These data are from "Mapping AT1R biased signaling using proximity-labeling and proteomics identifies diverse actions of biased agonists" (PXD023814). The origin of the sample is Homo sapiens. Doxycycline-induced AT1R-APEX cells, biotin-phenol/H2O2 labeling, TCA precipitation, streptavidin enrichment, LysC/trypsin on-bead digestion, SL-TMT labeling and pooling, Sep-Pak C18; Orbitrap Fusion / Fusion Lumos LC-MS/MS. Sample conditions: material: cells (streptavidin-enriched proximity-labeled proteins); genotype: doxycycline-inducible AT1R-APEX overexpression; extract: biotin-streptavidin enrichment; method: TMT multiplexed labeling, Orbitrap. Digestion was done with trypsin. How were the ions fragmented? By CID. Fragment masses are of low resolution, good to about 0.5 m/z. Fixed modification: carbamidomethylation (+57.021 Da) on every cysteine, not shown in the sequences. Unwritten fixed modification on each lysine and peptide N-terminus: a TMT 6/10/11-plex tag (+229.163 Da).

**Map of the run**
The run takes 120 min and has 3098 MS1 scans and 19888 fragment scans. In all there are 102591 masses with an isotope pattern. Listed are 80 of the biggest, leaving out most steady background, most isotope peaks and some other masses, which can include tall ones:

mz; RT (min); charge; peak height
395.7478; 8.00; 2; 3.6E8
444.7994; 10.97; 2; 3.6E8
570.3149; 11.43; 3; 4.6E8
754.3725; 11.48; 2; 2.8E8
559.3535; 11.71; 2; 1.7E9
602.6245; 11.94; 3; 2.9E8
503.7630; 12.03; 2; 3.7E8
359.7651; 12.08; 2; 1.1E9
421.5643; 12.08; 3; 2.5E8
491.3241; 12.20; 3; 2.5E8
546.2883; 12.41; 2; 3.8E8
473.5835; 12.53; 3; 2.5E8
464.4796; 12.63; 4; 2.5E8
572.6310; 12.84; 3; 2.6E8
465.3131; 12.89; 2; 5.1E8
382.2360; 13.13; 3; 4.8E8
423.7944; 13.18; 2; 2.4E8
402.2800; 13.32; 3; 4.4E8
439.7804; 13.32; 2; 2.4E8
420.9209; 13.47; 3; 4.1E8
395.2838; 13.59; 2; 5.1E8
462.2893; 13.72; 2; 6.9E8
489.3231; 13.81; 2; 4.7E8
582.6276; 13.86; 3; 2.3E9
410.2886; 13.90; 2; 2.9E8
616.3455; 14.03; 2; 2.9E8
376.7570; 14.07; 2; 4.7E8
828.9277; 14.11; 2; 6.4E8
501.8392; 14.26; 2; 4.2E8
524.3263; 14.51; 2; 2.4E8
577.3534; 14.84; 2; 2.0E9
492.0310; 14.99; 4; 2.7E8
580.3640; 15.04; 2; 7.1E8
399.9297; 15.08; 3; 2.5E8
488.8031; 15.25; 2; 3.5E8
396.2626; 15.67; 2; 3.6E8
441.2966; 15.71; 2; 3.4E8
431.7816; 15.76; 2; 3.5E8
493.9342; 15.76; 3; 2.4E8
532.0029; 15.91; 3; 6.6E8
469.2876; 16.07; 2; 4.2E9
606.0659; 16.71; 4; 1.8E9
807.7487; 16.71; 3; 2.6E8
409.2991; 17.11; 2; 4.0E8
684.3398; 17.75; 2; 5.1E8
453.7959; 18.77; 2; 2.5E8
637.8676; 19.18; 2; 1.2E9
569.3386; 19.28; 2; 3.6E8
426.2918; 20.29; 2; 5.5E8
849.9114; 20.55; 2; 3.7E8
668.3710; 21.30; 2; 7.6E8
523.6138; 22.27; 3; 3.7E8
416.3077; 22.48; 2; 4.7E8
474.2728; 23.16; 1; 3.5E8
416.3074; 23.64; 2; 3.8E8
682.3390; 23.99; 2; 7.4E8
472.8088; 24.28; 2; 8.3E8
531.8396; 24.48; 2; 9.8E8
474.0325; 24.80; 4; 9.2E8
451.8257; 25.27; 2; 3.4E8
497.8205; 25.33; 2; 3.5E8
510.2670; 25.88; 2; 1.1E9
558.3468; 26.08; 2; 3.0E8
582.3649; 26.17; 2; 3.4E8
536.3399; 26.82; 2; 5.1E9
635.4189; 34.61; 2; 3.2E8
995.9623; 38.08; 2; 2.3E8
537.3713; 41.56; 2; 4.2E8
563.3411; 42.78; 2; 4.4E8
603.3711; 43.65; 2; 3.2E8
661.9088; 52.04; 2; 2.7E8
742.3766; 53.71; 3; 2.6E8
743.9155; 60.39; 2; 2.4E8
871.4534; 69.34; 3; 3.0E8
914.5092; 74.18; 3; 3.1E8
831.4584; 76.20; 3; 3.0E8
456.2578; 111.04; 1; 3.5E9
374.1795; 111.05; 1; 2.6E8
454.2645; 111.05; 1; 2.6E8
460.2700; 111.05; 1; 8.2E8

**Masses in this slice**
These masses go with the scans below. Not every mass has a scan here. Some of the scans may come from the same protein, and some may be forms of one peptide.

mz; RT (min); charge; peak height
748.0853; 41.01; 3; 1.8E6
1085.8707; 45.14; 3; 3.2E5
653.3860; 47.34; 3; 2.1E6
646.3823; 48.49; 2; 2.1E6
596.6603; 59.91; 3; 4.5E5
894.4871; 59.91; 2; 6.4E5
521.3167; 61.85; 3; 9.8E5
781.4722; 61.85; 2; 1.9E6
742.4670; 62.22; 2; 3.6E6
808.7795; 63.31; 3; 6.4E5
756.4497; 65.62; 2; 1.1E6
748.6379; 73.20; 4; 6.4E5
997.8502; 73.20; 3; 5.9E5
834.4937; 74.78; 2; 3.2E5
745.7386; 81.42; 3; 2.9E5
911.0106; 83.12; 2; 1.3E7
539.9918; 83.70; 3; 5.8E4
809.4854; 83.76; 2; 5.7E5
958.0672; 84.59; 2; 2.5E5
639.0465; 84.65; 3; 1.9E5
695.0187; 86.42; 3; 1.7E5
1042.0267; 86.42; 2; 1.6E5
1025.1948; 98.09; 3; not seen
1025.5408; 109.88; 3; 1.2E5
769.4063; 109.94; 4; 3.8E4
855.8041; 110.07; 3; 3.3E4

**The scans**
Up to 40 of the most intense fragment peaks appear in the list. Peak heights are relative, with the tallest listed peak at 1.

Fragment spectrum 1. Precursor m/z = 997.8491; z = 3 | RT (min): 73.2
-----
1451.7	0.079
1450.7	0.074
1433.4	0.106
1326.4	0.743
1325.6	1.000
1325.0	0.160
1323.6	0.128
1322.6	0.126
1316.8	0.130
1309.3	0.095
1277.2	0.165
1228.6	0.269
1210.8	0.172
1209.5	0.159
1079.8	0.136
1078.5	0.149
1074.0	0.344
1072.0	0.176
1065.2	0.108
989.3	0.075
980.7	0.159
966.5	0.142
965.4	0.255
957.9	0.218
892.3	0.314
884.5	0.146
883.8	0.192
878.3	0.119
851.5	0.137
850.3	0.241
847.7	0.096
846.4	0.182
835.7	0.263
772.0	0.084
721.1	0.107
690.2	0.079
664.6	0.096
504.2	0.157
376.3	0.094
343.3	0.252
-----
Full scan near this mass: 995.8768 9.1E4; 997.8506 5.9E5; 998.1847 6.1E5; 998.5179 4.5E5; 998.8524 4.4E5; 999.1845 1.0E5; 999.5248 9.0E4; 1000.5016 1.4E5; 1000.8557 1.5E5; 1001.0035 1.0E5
Proposed peptides:
1. LPPPPDCPTSLHQLMLDCWQK - 99%
Source protein: Ephrin type-B receptor 4 (EPHB4, P54760)
Fragment annotation: b1+ = 343.3, y1+ = 376.3, y2+ = 504.2, y3+ = 690.2, b13++ = 835.7, b6+ = 846.4, y4+ = 850.3, y4+ M+1 = 851.5, b14++ = 892.3, b15++ = 957.9, y5+ = 965.4, y5+ M+1 = 966.5, b7-NH3+ = 989.3, b17++ = 1072.0, y15++ = 1074.0, y6+ = 1078.5, y7+ = 1209.5, y8+ = 1322.6, y8+ M+1 = 1323.6, y20++ = 1325.6, y9+ = 1450.7, y9+ M+1 = 1451.7

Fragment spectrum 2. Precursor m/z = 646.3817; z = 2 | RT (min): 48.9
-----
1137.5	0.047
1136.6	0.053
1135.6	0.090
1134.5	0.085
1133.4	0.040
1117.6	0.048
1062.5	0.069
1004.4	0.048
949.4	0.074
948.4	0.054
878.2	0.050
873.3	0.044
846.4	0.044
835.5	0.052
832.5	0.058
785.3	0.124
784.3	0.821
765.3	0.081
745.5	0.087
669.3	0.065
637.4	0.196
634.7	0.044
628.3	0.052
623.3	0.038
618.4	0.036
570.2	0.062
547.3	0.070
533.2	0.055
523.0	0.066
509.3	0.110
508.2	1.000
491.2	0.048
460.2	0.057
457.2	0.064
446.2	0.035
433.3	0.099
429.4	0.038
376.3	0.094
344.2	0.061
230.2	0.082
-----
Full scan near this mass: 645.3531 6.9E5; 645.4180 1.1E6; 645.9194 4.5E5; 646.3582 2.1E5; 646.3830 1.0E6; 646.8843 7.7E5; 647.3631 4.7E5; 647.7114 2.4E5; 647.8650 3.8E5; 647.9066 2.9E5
Proposed peptides:
1. NILVDYGLR - 99%
Source protein: Acetyl-CoA carboxylase 2 (ACACB, O00763)
Fragment annotation: b1+ = 344.2, a2+ = 429.4, b2+ = 457.2, y4-NH3+ = 491.2, y4+ = 508.2, y4+ M+1 = 509.3, b3+ = 570.2, y5+ = 623.3, parent-H2O++ = 637.4, b4+ = 669.3, b5+ = 784.3, b5+ M+1 = 785.3, y7+ = 835.5, y8+ = 948.4, b7+ = 1004.4, b8+ = 1117.6

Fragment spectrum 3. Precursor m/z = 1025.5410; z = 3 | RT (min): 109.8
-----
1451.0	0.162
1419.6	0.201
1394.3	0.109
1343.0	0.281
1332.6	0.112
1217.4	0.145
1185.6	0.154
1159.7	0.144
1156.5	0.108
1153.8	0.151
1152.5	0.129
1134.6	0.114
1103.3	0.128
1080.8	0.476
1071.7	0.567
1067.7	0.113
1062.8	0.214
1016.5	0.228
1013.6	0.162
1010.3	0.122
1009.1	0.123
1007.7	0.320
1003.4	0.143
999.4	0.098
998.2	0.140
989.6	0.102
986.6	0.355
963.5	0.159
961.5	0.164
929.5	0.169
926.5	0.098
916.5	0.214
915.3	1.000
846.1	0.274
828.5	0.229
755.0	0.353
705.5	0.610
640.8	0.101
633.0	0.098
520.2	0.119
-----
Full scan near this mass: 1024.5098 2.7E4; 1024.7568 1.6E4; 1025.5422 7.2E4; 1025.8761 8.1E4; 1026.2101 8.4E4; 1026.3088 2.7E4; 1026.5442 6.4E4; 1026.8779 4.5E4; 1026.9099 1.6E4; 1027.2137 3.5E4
Proposed peptides:
1. LLHFVEAIQEVFSDNSTPLSNLSER - 99%
Source protein: Syntaxin-binding protein 4 (STXBP4, Q6ZWJ1)
Fragment annotation: b7++ = 520.2, b9++ = 640.8, b10++ or y6+ = 705.5, b11++ = 755.0, b12++ = 828.5, y8+ = 915.3, b14++ = 929.5, b15++ = 986.6, y9+ = 1016.5, b17-H2O++ = 1071.7, b17++ = 1080.8, y10+ = 1103.3, b8-H2O+ = 1134.6, b8+ = 1152.5, b19++ = 1185.6, y11+ = 1217.4, y12+ = 1332.6, b22++ = 1343.0, y13+ = 1419.6, b24++ = 1451.0

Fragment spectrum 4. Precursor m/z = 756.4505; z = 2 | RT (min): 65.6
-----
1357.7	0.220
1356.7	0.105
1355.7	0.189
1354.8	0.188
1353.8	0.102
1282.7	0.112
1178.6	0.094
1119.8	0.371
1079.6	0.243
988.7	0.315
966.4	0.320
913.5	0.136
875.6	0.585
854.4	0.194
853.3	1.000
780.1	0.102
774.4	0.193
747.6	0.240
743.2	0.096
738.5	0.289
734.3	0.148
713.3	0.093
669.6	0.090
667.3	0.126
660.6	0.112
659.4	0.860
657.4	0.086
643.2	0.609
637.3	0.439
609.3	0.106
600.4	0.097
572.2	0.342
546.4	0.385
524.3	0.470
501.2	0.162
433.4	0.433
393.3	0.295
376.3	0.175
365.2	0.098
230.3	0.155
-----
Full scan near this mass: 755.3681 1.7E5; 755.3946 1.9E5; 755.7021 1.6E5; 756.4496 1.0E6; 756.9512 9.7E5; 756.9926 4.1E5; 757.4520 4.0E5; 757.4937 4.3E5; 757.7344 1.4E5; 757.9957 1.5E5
Proposed peptides:
1. YMITDIIGK - 99%
Source protein: Acetyl-CoA carboxylase 2 (ACACB, O00763)
Fragment annotation: a1+ = 365.2, y1+ = 376.3, b1+ = 393.3, y2+ = 433.4, b2+ = 524.3, y3+ = 546.4, a3+ = 609.3, b3+ = 637.3, y4+ = 659.4, y4+ M+1 = 660.6, b4+ = 738.5, parent-H2O++ = 747.6, y5+ = 774.4, b5+ = 853.3, b5+ M+1 = 854.4, y6+ = 875.6, b6+ = 966.4, y7+ = 988.7, b7+ = 1079.6, y8+ = 1119.8

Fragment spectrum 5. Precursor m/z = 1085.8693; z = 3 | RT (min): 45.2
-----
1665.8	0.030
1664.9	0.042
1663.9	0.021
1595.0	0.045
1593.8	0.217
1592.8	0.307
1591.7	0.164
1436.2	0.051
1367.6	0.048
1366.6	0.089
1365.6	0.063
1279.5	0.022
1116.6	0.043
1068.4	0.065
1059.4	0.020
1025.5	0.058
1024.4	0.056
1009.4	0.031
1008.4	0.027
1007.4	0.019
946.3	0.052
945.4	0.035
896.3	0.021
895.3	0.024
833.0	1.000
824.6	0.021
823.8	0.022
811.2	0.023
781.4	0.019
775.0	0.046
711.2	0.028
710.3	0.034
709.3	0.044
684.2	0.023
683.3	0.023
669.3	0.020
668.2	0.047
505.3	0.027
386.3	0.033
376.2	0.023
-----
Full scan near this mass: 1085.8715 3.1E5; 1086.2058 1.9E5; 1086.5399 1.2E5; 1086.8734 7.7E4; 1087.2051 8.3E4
Proposed peptides:
1. RPPEPTTPWQEDPEPEDENLYEK picked at isotope +1 - 80%
2. RPPEPTTPWQ[+0.9840]EDPEPEDENLYEK - 5%
Either deamidation, or the instrument picked a heavier isotope.
Source protein: NADH dehydrogenase [ubiquinone] 1 beta subcomplex subunit 11, mitochondrial (NDUFB11, Q9NX14)
Fragment annotation (top candidate): y1+ = 376.2, b1+ = 386.3, y2+ = 505.3, y3+ = 668.2, y3+ M+1 = 669.3, y9++ = 683.3, b4+ = 709.3, b11++ = 775.0, y4+ = 781.4, b14++ = 945.4, b7+ = 1008.4, y6+ = 1024.4, y9+ = 1365.6, b21-H2O++ = 1366.6, y11+ = 1591.7, b12+ = 1663.9

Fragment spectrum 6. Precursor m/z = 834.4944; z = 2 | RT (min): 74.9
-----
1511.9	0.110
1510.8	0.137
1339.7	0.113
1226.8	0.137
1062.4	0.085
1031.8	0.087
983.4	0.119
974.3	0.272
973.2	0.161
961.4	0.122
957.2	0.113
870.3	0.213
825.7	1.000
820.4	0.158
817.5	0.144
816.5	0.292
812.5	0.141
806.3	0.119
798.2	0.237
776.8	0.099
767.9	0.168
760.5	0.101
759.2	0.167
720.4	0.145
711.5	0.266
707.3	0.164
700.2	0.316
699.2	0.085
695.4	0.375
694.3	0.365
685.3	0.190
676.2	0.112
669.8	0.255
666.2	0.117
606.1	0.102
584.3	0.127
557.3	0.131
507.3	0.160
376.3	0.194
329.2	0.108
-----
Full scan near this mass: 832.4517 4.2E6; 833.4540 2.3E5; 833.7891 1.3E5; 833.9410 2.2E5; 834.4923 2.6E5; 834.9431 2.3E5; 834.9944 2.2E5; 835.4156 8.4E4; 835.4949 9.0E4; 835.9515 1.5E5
Proposed peptides:
1. VLNELYTVMK - 99%
Source protein: SLIT-ROBO Rho GTPase-activating protein 1 (SRGAP1, Q7Z6B7)
Fragment annotation: b1+ = 329.2, y1+ = 376.3, y2+ = 507.3, y3+ = 606.1, b4+ = 685.3, y4+ = 707.3, b5+ = 798.2, parent-H2O++ = 825.7, y5+ = 870.3, b6+ = 961.4, y6+ = 983.4, b7+ = 1062.4, y9+ = 1339.7

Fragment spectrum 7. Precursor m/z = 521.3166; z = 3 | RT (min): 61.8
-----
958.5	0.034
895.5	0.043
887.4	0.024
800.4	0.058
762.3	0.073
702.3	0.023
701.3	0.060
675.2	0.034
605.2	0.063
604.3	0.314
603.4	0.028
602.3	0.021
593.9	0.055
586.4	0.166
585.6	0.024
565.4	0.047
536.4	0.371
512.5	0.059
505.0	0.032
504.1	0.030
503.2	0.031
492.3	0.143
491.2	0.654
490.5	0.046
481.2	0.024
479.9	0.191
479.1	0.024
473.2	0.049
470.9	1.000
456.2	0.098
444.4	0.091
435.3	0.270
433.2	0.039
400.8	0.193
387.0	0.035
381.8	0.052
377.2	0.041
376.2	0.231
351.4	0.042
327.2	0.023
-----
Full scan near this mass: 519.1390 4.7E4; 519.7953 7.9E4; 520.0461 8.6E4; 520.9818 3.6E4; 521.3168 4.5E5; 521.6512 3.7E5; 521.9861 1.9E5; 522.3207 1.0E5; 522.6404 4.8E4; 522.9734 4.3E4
Proposed peptides:
1. FPQVVSALDK - 99%
Source protein: Ephrin type-B receptor 4 (EPHB4, P54760)
Fragment annotation: y1+ = 376.2, y5++ = 381.8, b5++ = 400.8, b6-H2O++ = 435.3, b6++ = 444.4, b2-H2O+ = 456.2, b7-H2O++ = 470.9, y2-H2O+ = 473.2, b7++ = 479.9, y2+ = 491.2, y2+ M+1 = 492.3, b8++ = 536.4, y3-H2O+ = 586.4, b3+ = 602.3, y3+ = 604.3, y3+ M+1 = 605.2, b4+ = 701.3, b4+ M+1 = 702.3, y5+ = 762.3, b5+ = 800.4, b6+ = 887.4, b7+ = 958.5

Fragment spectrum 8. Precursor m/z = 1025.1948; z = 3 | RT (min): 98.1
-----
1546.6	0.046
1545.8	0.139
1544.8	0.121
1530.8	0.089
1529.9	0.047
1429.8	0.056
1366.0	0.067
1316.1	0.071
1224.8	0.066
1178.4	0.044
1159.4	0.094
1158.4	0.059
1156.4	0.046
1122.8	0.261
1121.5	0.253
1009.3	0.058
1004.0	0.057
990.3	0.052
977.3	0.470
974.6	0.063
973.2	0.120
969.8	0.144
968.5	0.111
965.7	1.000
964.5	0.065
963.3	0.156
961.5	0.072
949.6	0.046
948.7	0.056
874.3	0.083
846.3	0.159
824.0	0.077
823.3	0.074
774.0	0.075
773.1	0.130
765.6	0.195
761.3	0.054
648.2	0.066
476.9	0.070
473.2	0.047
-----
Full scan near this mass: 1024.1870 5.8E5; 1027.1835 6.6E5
Proposed peptides:
1. TAYPVISCPPLTPDWGVQDVWSSLR - 90%
Source protein: Bifunctional phosphoribosylaminoimidazole carboxylase/phosphoribosylaminoimidazole succinocarboxamide synthetase (PAICS, P22234)
Fragment annotation: y5+ = 648.2, b5+ = 761.3, b12++ = 765.6, y13++ = 773.1, y14++ = 823.3, b6+ = 874.3, b7+ = 961.5, y17-NH3++ or y17-H2O++ = 968.5, y17++ = 977.3, y8+ = 990.3, b8+ = 1121.5, b12+ = 1529.9, y13+ = 1544.8, y13+ M+1 = 1545.8

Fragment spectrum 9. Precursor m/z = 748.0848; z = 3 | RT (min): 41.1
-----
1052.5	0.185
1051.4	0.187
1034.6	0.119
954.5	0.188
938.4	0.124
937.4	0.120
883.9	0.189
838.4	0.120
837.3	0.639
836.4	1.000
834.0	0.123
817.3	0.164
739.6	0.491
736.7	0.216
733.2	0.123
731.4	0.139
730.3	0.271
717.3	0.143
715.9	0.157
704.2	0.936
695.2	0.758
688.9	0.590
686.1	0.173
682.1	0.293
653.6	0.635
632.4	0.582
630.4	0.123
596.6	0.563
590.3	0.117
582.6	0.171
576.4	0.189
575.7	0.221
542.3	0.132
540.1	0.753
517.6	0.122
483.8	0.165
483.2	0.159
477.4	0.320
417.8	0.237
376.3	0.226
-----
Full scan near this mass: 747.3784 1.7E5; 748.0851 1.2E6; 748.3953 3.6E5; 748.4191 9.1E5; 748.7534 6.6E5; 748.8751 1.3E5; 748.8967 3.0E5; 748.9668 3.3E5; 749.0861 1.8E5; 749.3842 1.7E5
Proposed peptides:
1. QGPQHGMLINTPYVTK - 99%
Source protein: Acetyl-CoA carboxylase 2 (ACACB, O00763)
Fragment annotation: y1+ = 376.3, b6++ = 417.8, y2+ = 477.4, b8++ = 540.1, y3+ = 576.4, b9++ = 596.6, b10++ = 653.6, b11++ = 704.2, y4+ = 739.6, b13++ = 834.0, y5+ = 836.4, y5+ M+1 = 837.3, b14++ = 883.9, y7-NH3+ = 1034.6, y7+ = 1051.4

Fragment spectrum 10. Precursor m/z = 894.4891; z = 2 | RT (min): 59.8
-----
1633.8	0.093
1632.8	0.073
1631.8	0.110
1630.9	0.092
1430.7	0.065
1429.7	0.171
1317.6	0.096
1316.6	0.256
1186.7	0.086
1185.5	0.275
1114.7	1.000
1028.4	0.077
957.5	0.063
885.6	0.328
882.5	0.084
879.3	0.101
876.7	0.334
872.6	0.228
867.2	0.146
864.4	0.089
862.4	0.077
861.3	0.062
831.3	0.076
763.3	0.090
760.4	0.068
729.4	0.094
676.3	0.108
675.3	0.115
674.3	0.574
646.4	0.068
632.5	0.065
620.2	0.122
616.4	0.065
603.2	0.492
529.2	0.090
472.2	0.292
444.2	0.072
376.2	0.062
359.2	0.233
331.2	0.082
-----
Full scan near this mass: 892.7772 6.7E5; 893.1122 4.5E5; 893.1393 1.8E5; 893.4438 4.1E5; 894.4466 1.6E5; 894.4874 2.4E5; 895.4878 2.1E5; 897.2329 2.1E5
Proposed peptides:
1. EIMAPWAQTVVTGR - 98%
Source protein: Acetyl-CoA carboxylase 2 (ACACB, O00763)
Fragment annotation: a1+ = 331.2, b1+ = 359.2, a2+ = 444.2, b2+ = 472.2, b3+ = 603.2, y6+ = 632.5, a4+ = 646.4, b4+ = 674.3, b4+ M+1 = 675.3, y7+ = 760.4, y8+ = 831.3, parent-H2O++ = 885.6, b6+ = 957.5, b7+ = 1028.4, y10+ = 1114.7, y11+ = 1185.5, y11+ M+1 = 1186.7, y12+ = 1316.6, y12+ M+1 = 1317.6, y13+ = 1429.7, y13+ M+1 = 1430.7

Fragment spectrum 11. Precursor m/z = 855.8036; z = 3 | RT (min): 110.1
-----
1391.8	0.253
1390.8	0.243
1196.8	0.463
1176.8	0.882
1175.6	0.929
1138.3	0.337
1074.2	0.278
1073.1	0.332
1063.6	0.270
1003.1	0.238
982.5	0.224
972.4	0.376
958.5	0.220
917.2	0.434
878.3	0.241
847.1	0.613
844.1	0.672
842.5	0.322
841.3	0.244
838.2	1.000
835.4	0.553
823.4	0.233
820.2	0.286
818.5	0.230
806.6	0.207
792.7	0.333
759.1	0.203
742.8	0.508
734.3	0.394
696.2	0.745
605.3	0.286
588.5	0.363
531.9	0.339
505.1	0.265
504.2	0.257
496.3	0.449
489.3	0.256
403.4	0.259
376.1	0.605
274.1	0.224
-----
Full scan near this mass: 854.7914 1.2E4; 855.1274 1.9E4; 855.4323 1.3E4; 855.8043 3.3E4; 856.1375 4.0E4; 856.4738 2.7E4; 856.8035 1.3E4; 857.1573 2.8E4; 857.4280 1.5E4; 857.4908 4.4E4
Proposed peptides:
1. NCFLNLAIPIVVFTETTEVR - 99%
Source protein: Ubiquitin-like modifier-activating enzyme 6 (UBA6, A0AVT1)
Fragment annotation: y2+ = 274.1, y3+ = 403.4, y4+ or b2+ = 504.2, b7++ = 531.9, y5+ = 605.3, y12++ = 696.2, y6+ = 734.3, b11++ = 742.8, b12++ = 792.7, y7+ = 835.4, b5+ = 878.3, y17++ = 958.5, y8+ = 982.5, y9-H2O+ = 1063.6, b17-H2O++ = 1073.1, b8+ = 1175.6, y12+ = 1390.8, y12+ M+1 = 1391.8

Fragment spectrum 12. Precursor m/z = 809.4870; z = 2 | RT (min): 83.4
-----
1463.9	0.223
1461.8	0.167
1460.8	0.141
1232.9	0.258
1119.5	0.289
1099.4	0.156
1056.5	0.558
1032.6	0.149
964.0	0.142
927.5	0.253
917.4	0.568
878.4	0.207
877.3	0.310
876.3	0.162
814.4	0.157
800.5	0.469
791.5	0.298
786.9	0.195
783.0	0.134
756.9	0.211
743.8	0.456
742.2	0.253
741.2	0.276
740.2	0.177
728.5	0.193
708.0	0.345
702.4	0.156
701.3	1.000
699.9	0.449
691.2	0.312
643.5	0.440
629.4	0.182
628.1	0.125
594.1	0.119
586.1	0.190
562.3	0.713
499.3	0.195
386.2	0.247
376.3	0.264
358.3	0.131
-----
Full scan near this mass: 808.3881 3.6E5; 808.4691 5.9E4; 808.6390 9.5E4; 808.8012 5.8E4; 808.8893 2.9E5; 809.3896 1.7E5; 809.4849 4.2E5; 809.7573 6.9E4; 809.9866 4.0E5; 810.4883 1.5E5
Proposed peptides:
1. GVISDILEWK - 99%
Source protein: Acetyl-CoA carboxylase 2 (ACACB, O00763)
Fragment annotation: a2+ or y1-H2O+ = 358.3, y1+ = 376.3, b2+ = 386.2, b3+ = 499.3, y2+ = 562.3, b4+ = 586.1, y3+ = 691.2, b5+ = 701.3, b5+ M+1 = 702.4, parent-H2O++ = 800.5, b6+ = 814.4, y5+ = 917.4, b7+ = 927.5, y6+ = 1032.6, b8+ = 1056.5, y7+ = 1119.5, y8+ = 1232.9

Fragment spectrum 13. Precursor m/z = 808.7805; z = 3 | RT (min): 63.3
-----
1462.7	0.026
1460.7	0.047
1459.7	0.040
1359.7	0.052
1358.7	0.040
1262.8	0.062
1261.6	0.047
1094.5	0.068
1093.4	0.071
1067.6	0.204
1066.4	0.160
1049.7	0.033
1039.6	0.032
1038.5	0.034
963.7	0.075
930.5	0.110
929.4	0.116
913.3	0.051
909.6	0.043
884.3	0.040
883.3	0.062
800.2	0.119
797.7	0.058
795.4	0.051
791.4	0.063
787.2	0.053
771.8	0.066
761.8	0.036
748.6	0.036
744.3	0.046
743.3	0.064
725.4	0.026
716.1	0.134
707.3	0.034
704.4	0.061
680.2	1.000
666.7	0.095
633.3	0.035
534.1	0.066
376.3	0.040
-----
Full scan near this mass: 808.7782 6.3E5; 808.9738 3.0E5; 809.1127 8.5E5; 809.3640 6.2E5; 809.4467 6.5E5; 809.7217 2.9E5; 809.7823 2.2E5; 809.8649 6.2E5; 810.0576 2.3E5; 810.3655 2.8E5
Proposed peptides:
1. DIITAWHPPAPLPSPGTTAPR - 90%
Source protein: Interleukin-1 receptor-associated kinase 1 (IRAK1, P51617)
Fragment annotation: b10++ = 666.7, y14++ = 680.2, b5-H2O+ = 725.4, b5+ = 743.3, b12++ = 771.8, y9+ = 883.3, y9+ M+1 = 884.3, b6+ = 929.4, a7+ = 1038.5, b7+ = 1066.4, y11+ = 1093.4, y13+ = 1261.6, y14+ = 1358.7

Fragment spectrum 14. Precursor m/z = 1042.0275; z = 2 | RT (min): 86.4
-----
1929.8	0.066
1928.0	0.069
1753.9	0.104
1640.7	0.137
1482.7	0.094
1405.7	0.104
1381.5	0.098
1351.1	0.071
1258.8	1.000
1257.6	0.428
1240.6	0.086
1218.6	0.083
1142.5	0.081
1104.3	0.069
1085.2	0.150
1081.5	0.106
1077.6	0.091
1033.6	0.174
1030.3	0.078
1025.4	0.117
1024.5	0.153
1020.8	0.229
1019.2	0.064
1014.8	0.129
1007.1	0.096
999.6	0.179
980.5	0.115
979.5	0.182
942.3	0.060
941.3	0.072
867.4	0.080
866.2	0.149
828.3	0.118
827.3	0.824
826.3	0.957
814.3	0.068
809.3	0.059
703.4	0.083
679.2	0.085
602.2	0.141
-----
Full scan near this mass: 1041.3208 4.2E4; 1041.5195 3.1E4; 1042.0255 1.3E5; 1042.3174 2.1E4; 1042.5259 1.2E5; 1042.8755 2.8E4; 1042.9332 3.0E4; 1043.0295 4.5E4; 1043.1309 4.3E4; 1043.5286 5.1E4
Proposed peptides:
1. TLGTTYIYDFPEMFR - 99%
Source protein: Acetyl-CoA carboxylase 2 (ACACB, O00763)
Fragment annotation: b4+ = 602.2, y5+ = 679.2, b5+ = 703.4, y6-NH3+ = 809.3, y6+ = 826.3, b6+ = 866.2, b6+ M+1 = 867.4, y7+ = 941.3, b7+ = 979.5, b7+ M+1 = 980.5, y8+ = 1104.3, b8+ = 1142.5, b9-NH3+ = 1240.6, b9+ = 1257.6

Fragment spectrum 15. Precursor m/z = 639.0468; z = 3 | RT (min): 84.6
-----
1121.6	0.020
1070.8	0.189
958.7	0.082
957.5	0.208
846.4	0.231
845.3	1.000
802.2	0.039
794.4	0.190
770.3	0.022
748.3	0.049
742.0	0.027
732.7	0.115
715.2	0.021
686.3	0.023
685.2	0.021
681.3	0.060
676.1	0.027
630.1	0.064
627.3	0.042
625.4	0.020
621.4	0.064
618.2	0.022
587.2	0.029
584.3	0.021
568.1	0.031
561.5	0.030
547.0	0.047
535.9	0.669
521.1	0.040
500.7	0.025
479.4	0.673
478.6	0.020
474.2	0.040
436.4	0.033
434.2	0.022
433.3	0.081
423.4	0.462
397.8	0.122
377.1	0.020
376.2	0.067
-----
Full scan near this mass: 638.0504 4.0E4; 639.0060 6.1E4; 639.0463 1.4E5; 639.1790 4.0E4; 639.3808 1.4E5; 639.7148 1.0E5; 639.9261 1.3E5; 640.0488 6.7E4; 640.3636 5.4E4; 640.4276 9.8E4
Proposed peptides:
1. QPILIYIPPYAELR - 90%
Source protein: Acetyl-CoA carboxylase 2 (ACACB, O00763)
Fragment annotation: b5++ = 397.8, y7++ = 423.4, b6++ or y8++ = 479.4, b7++ = 535.9, b8++ = 584.3, b4+ = 681.3, y6+ = 748.3, b5+ = 794.4, y7+ = 845.3, y7+ M+1 = 846.4, b6+ = 957.5, y9+ = 1121.6

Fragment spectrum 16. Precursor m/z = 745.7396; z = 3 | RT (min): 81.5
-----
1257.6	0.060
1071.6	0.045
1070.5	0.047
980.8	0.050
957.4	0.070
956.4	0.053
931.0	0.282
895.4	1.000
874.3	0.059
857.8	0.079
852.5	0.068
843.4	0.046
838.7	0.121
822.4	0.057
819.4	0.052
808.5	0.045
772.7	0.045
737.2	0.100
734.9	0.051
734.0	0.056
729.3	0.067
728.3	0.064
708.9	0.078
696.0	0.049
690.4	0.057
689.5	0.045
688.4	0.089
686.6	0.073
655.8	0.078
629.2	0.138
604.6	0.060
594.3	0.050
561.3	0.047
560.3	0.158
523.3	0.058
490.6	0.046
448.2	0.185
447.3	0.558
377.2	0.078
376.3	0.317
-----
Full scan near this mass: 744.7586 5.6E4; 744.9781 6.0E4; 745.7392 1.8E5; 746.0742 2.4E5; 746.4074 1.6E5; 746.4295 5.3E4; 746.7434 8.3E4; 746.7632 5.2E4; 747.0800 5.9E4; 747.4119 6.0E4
Proposed peptides:
1. LGSQDLLNWCMQIAK - 99%
Source protein: Receptor tyrosine-protein kinase erbB-2 (ERBB2, P04626)
Fragment annotation: y1+ = 376.3, y1+ M+1 = 377.2, y2+ = 447.3, y2+ M+1 = 448.2, y3+ = 560.3, y3+ M+1 = 561.3, b9++ = 629.2, y4+ = 688.4, y4+ M+1 = 689.5, b10++ = 708.9, y5+ = 819.4, b12++ = 838.7, b6+ = 843.4, b13++ = 895.4, b7+ = 956.4, b8+ = 1070.5

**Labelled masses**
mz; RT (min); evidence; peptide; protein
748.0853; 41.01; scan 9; QGPQHGMLINTPYVTK; ACACB
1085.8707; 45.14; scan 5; RPPEPTTPWQEDPEPEDENLYEK picked at isotope +1 (uncertain); NDUFB11
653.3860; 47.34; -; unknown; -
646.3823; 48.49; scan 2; NILVDYGLR; ACACB
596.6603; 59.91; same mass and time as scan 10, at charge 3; EIMAPWAQTVVTGR; ACACB
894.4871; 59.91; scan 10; EIMAPWAQTVVTGR; ACACB
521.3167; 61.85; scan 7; FPQVVSALDK; EPHB4
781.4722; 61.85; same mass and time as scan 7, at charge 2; FPQVVSALDK; EPHB4
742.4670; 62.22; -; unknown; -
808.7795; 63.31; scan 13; DIITAWHPPAPLPSPGTTAPR; IRAK1
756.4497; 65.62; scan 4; YMITDIIGK; ACACB
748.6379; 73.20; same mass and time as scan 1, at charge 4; LPPPPDCPTSLHQLMLDCWQK; EPHB4
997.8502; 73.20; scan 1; LPPPPDCPTSLHQLMLDCWQK; EPHB4
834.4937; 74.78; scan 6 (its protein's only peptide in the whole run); VLNELYTVMK; SRGAP1 (rests on one peptide)
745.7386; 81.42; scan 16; LGSQDLLNWCMQIAK; ERBB2
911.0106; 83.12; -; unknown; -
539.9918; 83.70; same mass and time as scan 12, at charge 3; GVISDILEWK; ACACB
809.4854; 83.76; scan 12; GVISDILEWK; ACACB
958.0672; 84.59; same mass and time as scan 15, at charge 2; QPILIYIPPYAELR; ACACB
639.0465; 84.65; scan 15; QPILIYIPPYAELR; ACACB
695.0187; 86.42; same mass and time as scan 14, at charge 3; TLGTTYIYDFPEMFR; ACACB
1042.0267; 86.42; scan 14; TLGTTYIYDFPEMFR; ACACB
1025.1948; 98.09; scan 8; TAYPVISCPPLTPDWGVQDVWSSLR; PAICS
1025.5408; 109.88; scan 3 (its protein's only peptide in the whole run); LLHFVEAIQEVFSDNSTPLSNLSER; STXBP4 (rests on one peptide)
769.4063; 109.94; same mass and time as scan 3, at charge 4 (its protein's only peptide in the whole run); LLHFVEAIQEVFSDNSTPLSNLSER; STXBP4 (rests on one peptide)
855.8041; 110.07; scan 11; NCFLNLAIPIVVFTETTEVR; UBA6

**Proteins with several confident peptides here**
- Scans 1 and 7: 2 peptides of Ephrin type-B receptor 4 (EPHB4, P54760). These scans cover residues 839-859 and 867-876 of its 987 residues.
- Scans 2, 4, 9, 10, 12, 14 and 15: 7 peptides of Acetyl-CoA carboxylase 2 (ACACB, O00763). These scans cover residues 1451-1459, 1684-1699, 1711-1725, 1891-1899, 2073-2086, 2187-2200 and 2311-2320 of its 2458 residues.